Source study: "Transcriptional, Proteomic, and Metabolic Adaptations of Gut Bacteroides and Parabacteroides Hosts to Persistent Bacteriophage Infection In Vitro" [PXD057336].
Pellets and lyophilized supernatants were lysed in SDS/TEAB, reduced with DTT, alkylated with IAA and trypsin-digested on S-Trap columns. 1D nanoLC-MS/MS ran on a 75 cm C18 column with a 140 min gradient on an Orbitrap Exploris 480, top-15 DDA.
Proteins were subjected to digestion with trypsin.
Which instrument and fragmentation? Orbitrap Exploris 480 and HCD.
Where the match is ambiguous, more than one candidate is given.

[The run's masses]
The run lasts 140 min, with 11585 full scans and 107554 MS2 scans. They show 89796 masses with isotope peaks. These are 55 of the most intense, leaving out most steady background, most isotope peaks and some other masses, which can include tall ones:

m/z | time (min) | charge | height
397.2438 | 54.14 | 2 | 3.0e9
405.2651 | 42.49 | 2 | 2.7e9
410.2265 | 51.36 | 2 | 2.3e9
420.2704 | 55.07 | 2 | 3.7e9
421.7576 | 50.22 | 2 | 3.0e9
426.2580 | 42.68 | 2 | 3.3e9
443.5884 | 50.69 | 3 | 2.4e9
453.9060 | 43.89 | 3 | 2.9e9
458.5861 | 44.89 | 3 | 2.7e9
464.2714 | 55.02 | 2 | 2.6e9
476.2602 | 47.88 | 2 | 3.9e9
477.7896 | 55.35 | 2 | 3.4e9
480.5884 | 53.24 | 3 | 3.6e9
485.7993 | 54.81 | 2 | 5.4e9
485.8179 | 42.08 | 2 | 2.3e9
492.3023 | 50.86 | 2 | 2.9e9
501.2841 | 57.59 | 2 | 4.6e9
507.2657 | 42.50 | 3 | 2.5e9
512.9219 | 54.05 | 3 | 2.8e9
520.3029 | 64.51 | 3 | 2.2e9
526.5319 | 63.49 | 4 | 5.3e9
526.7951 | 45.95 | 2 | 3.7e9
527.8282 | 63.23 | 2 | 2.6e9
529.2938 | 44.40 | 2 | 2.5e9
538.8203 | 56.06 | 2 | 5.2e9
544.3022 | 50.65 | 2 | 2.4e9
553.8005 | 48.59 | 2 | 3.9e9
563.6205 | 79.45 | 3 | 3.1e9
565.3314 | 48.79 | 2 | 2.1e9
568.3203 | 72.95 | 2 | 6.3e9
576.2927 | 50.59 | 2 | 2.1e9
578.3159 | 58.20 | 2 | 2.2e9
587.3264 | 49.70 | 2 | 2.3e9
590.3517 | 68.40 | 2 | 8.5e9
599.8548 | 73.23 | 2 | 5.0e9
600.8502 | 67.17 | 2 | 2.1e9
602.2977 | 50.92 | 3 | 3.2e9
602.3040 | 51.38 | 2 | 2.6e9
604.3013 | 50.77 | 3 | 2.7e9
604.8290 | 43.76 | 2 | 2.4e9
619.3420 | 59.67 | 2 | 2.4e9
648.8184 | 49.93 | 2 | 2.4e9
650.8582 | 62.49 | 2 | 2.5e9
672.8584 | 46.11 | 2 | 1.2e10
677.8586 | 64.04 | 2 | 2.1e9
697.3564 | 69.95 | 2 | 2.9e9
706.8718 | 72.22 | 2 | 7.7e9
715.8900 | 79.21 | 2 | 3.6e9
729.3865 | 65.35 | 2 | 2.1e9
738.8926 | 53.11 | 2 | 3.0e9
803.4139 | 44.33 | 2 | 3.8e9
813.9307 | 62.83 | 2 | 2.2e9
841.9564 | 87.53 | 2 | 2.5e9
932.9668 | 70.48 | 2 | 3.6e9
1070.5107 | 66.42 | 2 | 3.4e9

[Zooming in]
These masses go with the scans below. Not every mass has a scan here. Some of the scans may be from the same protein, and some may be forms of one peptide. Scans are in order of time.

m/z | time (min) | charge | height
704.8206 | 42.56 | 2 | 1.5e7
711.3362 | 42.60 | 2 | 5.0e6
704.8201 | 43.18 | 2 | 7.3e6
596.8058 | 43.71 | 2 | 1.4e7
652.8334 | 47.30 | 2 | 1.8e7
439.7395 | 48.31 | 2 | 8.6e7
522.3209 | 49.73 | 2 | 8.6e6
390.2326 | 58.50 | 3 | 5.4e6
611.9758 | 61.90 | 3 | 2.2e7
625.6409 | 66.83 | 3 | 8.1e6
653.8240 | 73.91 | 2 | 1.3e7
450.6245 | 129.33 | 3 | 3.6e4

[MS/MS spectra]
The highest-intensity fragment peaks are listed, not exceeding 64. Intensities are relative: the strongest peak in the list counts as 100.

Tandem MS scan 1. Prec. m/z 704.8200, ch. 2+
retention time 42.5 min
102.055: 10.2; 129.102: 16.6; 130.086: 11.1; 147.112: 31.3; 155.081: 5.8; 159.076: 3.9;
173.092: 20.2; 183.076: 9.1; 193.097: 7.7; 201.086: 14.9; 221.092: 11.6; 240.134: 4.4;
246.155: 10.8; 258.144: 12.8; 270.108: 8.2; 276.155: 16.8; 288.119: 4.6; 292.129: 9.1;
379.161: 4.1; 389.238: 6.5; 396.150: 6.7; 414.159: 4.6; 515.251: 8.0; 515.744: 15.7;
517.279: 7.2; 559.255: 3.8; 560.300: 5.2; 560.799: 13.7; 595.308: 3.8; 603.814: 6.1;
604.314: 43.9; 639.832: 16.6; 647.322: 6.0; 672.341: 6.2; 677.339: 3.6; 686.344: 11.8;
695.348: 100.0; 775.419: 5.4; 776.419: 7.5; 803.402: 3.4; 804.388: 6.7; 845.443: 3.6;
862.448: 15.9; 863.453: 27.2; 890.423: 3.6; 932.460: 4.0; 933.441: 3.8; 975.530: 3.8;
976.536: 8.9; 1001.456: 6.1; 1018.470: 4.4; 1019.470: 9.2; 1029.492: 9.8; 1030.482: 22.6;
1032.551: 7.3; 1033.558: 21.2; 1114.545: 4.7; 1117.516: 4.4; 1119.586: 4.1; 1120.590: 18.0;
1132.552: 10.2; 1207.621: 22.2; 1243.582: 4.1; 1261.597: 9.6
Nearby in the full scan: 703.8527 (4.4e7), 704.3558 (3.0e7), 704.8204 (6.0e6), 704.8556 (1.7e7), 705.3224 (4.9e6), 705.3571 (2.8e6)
Fragment ions: 147.112 is y(1) +K, 804.388 is y(7), 933.441 is y(8) +E, 1030.482 is y(9) +P, 515.744 is y(9) 2+, 1117.516 is y(10) +S, 221.092 is b(2) +GY, 292.129 is b(3) +A, 379.161 is b(4) +S, 129.102 is y(1)-H2O, 130.086 is y(1)-NH3, 193.097 is a(2), 102.055 is Imm-E
Best match: GYASPEGSYVHNK
Conf.: fairly confident
Not ruled out: none in contention
From: Outer membrane protein and related peptidoglycan-associated (Lipo)proteins (ERS852511_05078, A0A174V1L0, Bacteroides thetaiotaomicron)

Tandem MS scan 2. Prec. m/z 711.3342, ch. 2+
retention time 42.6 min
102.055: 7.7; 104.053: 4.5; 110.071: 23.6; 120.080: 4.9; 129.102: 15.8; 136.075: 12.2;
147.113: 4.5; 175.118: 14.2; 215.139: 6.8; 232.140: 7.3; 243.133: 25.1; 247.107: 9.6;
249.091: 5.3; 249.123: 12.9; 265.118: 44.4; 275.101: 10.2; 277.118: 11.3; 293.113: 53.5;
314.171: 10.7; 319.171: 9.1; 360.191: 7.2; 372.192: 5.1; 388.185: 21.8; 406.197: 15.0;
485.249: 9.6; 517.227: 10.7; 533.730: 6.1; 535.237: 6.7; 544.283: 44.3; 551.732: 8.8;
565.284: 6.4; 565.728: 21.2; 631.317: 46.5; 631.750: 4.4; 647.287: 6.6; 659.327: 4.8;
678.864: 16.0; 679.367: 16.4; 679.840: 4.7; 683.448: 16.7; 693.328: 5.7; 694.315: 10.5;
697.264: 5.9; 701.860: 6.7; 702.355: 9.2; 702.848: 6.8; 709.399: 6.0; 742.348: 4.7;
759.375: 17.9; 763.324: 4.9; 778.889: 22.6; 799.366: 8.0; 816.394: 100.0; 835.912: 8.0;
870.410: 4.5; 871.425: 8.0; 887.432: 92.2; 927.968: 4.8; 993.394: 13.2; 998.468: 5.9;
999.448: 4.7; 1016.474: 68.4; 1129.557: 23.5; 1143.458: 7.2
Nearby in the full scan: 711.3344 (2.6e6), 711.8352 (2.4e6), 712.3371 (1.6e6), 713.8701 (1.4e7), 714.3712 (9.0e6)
Fragment ions: 175.118 is y(1) +R, 232.140 is y(2) +G, 319.171 is y(3) +S, 544.283 is y(5) +PQ, 631.317 is y(6) +S, 759.375 is y(7) +Q, 816.394 is y(8) +G, 887.432 is y(9) +A, 1016.474 is y(10) +E, 1129.557 is y(11) +L, 565.284 is y(11) 2+, 293.113 is b(2) +EY, 406.197 is b(3) +L, 535.237 is b(4) +E, 742.348 is y(7)-NH3, 799.366 is y(8)-NH3, 870.410 is y(9)-NH3, 998.468 is y(10)-H2O, 999.448 is y(10)-NH3, 275.101 is b(2)-H2O, 388.185 is b(3)-H2O, 517.227 is b(4)-H2O, 102.055 is a(1), 265.118 is a(2), 215.139 is int LE-CO, 243.133 is int LE, 314.171 is int LEA, 136.075 is Imm-Y
Best match: EYLEAGQSPQSGR
Conf.: confident
Not ruled out: none in contention
From: ATP-dependent helicase/deoxyribonuclease subunit B (rexB, A0A6N2U9G4, Bacteroides intestinalis)

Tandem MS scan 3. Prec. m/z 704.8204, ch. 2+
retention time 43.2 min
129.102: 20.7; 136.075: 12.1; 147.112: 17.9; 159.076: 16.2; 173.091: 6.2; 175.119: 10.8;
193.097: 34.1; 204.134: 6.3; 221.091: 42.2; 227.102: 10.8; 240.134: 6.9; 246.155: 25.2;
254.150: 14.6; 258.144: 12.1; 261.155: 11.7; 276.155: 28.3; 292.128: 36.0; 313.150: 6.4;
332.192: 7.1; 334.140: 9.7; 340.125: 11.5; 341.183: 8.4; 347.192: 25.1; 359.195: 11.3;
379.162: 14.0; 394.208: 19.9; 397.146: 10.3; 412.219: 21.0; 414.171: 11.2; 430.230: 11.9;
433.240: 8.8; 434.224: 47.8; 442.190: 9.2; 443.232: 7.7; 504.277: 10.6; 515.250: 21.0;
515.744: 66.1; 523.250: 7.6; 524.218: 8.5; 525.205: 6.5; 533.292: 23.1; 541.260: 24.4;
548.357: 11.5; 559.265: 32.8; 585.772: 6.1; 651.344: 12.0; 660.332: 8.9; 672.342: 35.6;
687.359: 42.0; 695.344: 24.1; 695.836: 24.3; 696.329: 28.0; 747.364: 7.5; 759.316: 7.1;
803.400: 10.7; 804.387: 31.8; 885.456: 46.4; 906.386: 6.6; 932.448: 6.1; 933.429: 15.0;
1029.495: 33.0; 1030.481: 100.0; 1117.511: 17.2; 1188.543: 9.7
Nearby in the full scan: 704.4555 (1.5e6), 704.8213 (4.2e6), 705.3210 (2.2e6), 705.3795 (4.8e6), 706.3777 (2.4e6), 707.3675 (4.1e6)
The same precursor as scan 1. Recurring here: that scan's b(3), b(4), y(1), y(7), y(8), y(9), y(9) 2+ and y(10).
Fragment ions: 147.112 is y(1) +K, 261.155 is y(2) +N, 660.332 is y(5) +YVH, 747.364 is y(6) +S, 804.387 is y(7) +G, 933.429 is y(8) +E, 1030.481 is y(9) +P, 515.744 is y(9) 2+, 1117.511 is y(10) +S, 559.265 is y(10) 2+, 1188.543 is y(11) +A, 221.091 is b(2) +GY, 292.128 is b(3) +A, 379.162 is b(4) +S, 129.102 is y(1)-H2O, 585.772 is y(11)-H2O 2+, 193.097 is a(2), 695.836 is p-H2O 2+, 159.076 is int AS, 136.075 is Imm-Y
Best match: GYASPEGSYVHNK
Conf.: fairly confident
Not ruled out: none in contention
From: Outer membrane protein and related peptidoglycan-associated (Lipo)proteins (ERS852511_05078, A0A174V1L0, Bacteroides thetaiotaomicron)

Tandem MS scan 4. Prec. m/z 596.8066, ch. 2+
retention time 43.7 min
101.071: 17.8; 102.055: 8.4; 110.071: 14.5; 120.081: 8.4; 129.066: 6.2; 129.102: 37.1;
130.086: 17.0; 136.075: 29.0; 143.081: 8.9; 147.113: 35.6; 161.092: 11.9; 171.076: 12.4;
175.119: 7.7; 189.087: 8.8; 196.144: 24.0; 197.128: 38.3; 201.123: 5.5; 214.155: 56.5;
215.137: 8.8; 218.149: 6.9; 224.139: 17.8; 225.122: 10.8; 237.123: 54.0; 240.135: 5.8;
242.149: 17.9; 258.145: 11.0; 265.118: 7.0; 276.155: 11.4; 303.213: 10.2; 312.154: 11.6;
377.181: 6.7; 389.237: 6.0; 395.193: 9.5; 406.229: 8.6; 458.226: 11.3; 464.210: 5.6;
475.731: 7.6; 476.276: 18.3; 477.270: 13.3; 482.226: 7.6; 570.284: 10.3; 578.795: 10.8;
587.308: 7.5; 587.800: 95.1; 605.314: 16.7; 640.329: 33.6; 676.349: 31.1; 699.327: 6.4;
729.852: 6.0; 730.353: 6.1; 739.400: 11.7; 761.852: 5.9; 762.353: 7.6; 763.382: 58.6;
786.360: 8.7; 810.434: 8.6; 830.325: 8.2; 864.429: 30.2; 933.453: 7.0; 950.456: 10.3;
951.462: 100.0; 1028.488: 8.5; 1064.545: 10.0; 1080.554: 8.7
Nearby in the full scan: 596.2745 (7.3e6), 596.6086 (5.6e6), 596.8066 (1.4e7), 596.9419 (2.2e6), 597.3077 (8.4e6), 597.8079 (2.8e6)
Fragment ions: 147.113 is y(1) +K, 276.155 is y(2) +E, 389.237 is y(3) +L, 605.314 is y(5) +ES, 676.349 is y(6) +A, 763.382 is y(7) +S, 864.429 is y(8) +T, 951.462 is y(9) +S, 1064.545 is y(10) +L, 242.149 is b(2) +QL, 129.102 is y(1)-H2O, 130.086 is y(1)-NH3, 258.145 is y(2)-H2O, 587.308 is y(5)-H2O, 933.453 is y(9)-H2O, 224.139 is b(2)-H2O, 225.122 is b(2)-NH3, 312.154 is b(3)-NH3, 570.284 is b(6)-H2O, 699.327 is b(7)-H2O, 786.360 is b(8)-H2O, 1028.488 is b(10)-H2O, 101.071 is a(1), 214.155 is a(2), 587.800 is p-H2O 2+, 161.092 is int ST-CO, 171.076 is int ST-H2O, 189.087 is int ST, 201.123 is int LS, 102.055 is Imm-E
Best match: QLSTSAESLEK
Conf.: confident
Not ruled out: none in contention
From: ATP-dependent helicase/deoxyribonuclease subunit B (rexB, A0A6N2U9G4, Bacteroides intestinalis)
Likely interfering peptide: TYGGHGEQM[Oxidation]AVYASTAK [z=3] - 218.149 is y(2), 265.118 is b(2), 406.229 is y(4), 640.329 is y(6), 739.400 is y(7), 810.434 is y(8)

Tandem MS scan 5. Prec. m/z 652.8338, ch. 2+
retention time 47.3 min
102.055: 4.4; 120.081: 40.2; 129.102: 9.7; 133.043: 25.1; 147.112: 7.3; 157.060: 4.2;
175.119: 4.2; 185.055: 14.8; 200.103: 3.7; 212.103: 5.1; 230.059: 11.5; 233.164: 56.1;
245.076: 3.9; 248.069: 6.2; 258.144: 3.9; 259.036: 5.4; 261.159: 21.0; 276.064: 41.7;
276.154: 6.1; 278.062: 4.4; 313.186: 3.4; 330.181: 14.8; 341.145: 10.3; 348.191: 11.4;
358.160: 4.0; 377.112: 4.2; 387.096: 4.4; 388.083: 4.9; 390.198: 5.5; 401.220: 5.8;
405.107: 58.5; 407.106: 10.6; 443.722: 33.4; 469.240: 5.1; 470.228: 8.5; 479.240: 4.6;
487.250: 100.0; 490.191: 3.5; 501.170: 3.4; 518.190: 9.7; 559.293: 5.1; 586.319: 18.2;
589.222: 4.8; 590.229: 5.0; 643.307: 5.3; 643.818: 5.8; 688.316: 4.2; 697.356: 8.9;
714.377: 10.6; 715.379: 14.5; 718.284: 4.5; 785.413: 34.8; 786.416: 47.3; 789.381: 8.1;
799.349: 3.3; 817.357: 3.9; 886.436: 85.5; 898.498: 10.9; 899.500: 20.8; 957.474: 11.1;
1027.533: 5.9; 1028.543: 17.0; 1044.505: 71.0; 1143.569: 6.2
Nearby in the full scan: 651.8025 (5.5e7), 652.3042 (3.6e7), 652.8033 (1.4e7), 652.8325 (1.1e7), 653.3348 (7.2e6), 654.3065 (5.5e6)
Fragment ions: 175.119 is y(1) +R, 559.293 is y(5), 789.381 is y(7) +TE, 886.436 is y(8) +P, 443.722 is y(8) 2+, 957.474 is y(9) +A, 479.240 is y(9) 2+, 1044.505 is y(10) +S, 261.159 is b(2) +FI, 348.191 is b(3) +S, 330.181 is b(3)-H2O, 401.220 is b(4)-H2O, 233.164 is a(2), 102.055 is Imm-E, 120.081 is Imm-F
Best match: FISAPTENAQAR
Conf.: confident
Not ruled out: none in contention
From: ATP-dependent helicase/deoxyribonuclease subunit B (rexB, A0A6N2U9G4, Bacteroides intestinalis)
Likely interfering peptide: C[Carbamidomethyl]DELAQVPNEK [z=2] - 147.112 is y(1), 276.064 is b(2), 276.154 is y(2), 390.198 is y(3), 405.107 is b(3), 487.250 is y(4), 518.190 is b(4), 586.319 is y(5), 714.377 is y(6), 785.413 is y(7), 898.498 is y(8), 1027.533 is y(9)

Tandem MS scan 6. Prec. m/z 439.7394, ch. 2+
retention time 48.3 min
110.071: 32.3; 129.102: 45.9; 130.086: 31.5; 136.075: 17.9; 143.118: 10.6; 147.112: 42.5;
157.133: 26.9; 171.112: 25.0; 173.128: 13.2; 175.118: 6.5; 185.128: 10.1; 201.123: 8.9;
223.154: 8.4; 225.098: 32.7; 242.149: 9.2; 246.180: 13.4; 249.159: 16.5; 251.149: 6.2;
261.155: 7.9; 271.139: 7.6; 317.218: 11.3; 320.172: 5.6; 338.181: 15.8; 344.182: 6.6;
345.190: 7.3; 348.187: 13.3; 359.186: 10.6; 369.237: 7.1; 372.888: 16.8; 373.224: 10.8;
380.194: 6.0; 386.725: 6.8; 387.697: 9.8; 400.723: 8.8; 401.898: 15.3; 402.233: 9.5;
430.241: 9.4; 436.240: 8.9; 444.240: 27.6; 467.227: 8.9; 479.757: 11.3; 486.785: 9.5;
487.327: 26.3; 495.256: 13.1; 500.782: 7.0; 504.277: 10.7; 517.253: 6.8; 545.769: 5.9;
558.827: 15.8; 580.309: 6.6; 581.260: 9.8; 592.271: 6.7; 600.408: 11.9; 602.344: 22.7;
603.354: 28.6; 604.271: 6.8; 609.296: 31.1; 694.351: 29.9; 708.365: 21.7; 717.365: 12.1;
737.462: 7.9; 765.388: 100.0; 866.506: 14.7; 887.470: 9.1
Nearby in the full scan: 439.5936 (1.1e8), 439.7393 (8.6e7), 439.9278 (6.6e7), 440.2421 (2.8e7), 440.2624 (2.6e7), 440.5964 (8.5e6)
Fragment ions: 147.112 is y(1) +K, 261.155 is y(2) +N, 348.187 is y(3) +S, 495.256 is y(4) +F, 609.296 is y(5) +N, 708.365 is y(6) +V, 765.388 is y(7) +G, 171.112 is b(2) +IG, 129.102 is y(1)-H2O, 130.086 is y(1)-NH3, 592.271 is y(5)-NH3, 143.118 is a(2), 271.139 is int GVN
Best match: IGVNFSNK
Conf.: confident
Not ruled out: none in contention
From: Putative AAA-ATPase (BILFYP9_02128, A0A6N2UJU7, Bacteroides intestinalis)
Likely interfering peptide: ISHIEHLGIAVK [z=3] - 201.123 is b(2), 246.180 is y(2), 317.218 is y(3), 338.181 is b(3), 580.309 is b(5), 600.408 is y(6), 717.365 is b(6), 737.462 is y(7), 866.506 is y(8), 887.470 is b(8)

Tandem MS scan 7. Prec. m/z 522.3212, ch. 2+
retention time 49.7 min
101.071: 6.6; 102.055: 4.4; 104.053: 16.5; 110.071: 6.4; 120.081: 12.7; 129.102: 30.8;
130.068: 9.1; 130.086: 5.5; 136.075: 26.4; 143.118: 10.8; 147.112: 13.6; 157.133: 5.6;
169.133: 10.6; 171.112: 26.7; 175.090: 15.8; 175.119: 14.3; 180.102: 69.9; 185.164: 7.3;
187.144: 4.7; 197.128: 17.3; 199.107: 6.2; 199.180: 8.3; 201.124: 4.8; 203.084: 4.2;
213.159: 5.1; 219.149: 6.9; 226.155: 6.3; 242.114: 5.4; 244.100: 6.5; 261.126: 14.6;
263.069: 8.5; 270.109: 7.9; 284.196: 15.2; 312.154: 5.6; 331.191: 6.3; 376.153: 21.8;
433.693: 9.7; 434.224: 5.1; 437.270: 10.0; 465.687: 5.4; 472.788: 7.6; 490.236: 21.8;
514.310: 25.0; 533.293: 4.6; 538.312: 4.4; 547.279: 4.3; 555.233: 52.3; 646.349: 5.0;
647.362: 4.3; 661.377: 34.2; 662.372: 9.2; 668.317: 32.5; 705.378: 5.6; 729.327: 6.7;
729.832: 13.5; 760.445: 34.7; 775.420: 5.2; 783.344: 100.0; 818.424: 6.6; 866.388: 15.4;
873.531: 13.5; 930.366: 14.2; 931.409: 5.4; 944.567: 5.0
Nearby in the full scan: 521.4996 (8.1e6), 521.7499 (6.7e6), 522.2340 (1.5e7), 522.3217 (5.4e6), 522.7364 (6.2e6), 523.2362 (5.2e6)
Fragment ions: 175.119 is y(1) +R, 514.310 is y(4) +PNK, 661.377 is y(5) +F, 331.191 is y(5) 2+, 760.445 is y(6) +V, 873.531 is y(7) +I, 437.270 is y(7) 2+, 944.567 is y(8) +A, 472.788 is y(8) 2+, 171.112 is b(2) +VA, 284.196 is b(3) +I, 143.118 is a(2), 120.081 is Imm-F
Best match: VAIVFPNKR
Conf.: confident
Not ruled out: none in contention
From: ATP-dependent helicase/deoxyribonuclease subunit B (rexB, A0A6N2U9G4, Bacteroides intestinalis)
Likely interfering peptide: LM[Oxidation]DIGC[Carbamidomethyl]YR [z=2] - 261.126 is b(2), 376.153 is b(3), 555.233 is y(4), 668.317 is y(5), 783.344 is y(6)

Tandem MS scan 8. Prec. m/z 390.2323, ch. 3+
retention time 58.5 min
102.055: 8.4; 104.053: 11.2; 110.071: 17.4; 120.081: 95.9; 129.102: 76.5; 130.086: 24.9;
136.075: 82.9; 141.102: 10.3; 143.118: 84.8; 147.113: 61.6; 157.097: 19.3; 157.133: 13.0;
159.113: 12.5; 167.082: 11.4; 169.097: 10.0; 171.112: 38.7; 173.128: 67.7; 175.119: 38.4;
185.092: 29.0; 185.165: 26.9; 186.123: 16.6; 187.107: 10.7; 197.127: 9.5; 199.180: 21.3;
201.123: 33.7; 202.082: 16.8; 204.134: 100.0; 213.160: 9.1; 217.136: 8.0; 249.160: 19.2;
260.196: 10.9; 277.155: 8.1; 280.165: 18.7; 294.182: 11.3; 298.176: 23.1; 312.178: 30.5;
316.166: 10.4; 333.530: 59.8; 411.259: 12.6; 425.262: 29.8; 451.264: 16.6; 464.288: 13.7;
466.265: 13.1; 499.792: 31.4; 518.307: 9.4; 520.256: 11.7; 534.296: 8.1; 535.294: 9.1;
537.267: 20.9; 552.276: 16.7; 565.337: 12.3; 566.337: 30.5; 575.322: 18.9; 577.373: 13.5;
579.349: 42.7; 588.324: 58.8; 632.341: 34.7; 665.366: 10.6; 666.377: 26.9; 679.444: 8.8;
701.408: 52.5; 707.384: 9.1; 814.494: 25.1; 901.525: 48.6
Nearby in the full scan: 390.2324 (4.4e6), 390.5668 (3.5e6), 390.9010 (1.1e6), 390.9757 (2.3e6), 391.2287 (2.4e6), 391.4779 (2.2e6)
Fragment ions: 175.119 is y(1) +R, 312.178 is y(2) +H, 425.262 is y(3) +I, 588.324 is y(4) +Y, 701.408 is y(5) +L, 814.494 is y(6) +L, 901.525 is y(7) +S, 451.264 is y(7) 2+, 499.792 is y(8) 2+ +P, 333.530 is y(8) 3+, 171.112 is b(2) +VA, 143.118 is a(2), 280.165 is int PSL-H2O, 298.176 is int PSL, 411.259 is int PSLL, 110.071 is Imm-H, 136.075 is Imm-Y
Best match: VAPSLLYIHR
Conf.: confident
Not ruled out: none in contention
From: ATP-dependent helicase/deoxyribonuclease subunit B (rexB, A0A6N2U9G4, Bacteroides intestinalis)

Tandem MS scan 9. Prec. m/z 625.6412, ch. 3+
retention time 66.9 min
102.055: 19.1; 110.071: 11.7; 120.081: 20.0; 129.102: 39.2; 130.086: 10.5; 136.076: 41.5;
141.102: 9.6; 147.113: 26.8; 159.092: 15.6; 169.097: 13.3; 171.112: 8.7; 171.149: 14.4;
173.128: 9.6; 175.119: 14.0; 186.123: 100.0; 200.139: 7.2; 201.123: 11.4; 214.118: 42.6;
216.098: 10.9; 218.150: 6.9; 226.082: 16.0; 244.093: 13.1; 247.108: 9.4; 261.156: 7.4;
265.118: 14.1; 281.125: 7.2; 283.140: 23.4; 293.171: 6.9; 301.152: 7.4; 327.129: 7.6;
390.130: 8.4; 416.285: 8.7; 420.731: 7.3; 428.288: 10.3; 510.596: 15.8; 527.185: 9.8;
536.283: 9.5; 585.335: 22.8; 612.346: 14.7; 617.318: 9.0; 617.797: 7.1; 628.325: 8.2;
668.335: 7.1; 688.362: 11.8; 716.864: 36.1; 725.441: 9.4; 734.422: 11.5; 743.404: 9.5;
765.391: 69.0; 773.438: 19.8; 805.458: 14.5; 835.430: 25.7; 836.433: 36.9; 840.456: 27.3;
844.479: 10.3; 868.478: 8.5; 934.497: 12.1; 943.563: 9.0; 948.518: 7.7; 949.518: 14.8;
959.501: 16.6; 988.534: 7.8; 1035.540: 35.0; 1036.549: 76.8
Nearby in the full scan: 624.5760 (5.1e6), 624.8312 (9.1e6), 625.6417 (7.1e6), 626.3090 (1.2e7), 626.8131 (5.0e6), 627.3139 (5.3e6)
Fragment ions: 175.119 is y(1) +R, 734.422 is y(6), 805.458 is y(7) +A, 934.497 is y(8) +E, 536.283 is y(9) 2+ +H, 668.335 is y(11) 2+ +YT, 716.864 is y(12) 2+ +P, 765.391 is y(13) 2+ +P, 510.596 is y(13) 3+, 244.093 is b(2) +EN, 226.082 is b(2)-H2O, 327.129 is b(3)-H2O, 102.055 is a(1), 216.098 is a(2), 110.071 is Imm-H, 120.081 is Imm-F, 136.076 is Imm-Y
Best match: ENTPPYTHEAGEFILR isolated at M+1
Conf.: confident
Not ruled out: none in contention
From: ATP-dependent helicase/deoxyribonuclease subunit B (rexB, A0A6N2U9G4, Bacteroides intestinalis)

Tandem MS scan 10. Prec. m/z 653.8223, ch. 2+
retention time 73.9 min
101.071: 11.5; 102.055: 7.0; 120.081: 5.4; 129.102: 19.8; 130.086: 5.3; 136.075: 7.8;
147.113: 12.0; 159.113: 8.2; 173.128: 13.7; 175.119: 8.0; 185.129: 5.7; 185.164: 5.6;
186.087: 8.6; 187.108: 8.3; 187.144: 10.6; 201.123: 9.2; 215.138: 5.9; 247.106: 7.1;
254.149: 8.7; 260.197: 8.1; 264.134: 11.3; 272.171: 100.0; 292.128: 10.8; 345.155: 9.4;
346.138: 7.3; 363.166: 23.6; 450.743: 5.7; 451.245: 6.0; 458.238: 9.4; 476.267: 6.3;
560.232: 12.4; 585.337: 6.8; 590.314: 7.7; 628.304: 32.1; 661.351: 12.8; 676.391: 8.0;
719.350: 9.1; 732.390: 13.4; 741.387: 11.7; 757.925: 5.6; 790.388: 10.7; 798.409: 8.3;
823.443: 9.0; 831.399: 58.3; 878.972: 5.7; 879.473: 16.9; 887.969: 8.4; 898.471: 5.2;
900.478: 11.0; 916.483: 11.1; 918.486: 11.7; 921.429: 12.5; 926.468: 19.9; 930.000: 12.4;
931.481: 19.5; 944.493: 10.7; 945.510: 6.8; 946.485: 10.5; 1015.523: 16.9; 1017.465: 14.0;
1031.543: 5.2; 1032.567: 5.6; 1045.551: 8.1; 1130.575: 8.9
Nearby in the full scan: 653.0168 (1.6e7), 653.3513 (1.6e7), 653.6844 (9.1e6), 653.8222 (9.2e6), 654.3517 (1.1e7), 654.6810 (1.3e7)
Fragment ions: 175.119 is y(1) +R, 272.171 is y(2) +P, 458.238 is y(4) +AD, 831.399 is y(7) +PFE, 944.493 is y(8) +L, 1015.523 is y(9) +A, 292.128 is b(2) +QY, 363.166 is b(3) +A, 926.468 is y(8)-H2O, 345.155 is b(3)-H2O, 346.138 is b(3)-NH3, 1017.465 is b(9)-H2O, 101.071 is a(1), 264.134 is a(2), 185.129 is int AL, 560.232 is int PFEAD, 102.055 is Imm-E, 120.081 is Imm-F, 136.075 is Imm-Y
Best match: QYALPFEADPR
Conf.: confident
Not ruled out: none in contention
From: Putative AAA-ATPase (BILFYP9_02128, A0A6N2UJU7, Bacteroides intestinalis)
Likely interfering peptide: VSEMIDKLVDVAAAEKDK [z=3] - 147.113 is y(1), 187.108 is b(2), 590.314 is y(5), 661.351 is y(6), 732.390 is y(7), 916.483 is b(8), 946.485 is y(9), 1045.551 is y(10), 1130.575 is b(10)

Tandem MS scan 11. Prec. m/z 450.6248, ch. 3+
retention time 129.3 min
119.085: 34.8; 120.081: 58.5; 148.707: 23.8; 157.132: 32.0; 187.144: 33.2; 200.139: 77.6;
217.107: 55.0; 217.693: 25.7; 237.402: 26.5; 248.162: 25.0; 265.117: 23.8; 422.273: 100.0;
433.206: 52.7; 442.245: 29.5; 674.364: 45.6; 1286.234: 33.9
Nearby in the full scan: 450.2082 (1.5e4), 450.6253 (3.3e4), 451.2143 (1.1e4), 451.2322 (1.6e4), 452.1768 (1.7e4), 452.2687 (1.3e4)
Fragment ions: none
Best match: unassigned

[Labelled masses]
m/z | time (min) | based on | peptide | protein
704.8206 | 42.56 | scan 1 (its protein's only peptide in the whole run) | GYASPEGSYVHNK | Outer membrane protein and related peptidoglycan-associated (Lipo)proteins (A0A174V1L0) (rests on one peptide)
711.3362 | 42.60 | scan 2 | EYLEAGQSPQSGR | rexB
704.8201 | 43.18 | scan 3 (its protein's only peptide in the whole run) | GYASPEGSYVHNK | Outer membrane protein and related peptidoglycan-associated (Lipo)proteins (A0A174V1L0) (rests on one peptide)
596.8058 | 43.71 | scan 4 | QLSTSAESLEK | rexB
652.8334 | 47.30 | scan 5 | FISAPTENAQAR | rexB
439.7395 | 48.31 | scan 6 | IGVNFSNK | Putative AAA-ATPase (A0A6N2UJU7)
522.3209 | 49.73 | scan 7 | VAIVFPNKR | rexB
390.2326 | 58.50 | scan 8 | VAPSLLYIHR | rexB
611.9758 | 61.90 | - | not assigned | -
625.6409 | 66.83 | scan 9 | ENTPPYTHEAGEFILR isolated at M+1 | rexB
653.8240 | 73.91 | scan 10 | QYALPFEADPR | Putative AAA-ATPase (A0A6N2UJU7)
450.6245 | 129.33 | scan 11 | not assigned | -

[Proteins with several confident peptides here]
- Scans 2, 4, 5, 7, 8 and 9: 6 peptides of ATP-dependent helicase/deoxyribonuclease subunit B (rexB, A0A6N2U9G4, Bacteroides intestinalis). These scans cover residues 23-31, 251-266, 291-302, 401-411, 631-643 and 886-895 of its 965 residues.
- Scans 6 and 10: 2 peptides of Putative AAA-ATPase (BILFYP9_02128, A0A6N2UJU7, Bacteroides intestinalis). These scans cover residues 510-520 and 525-532 of its 542 residues.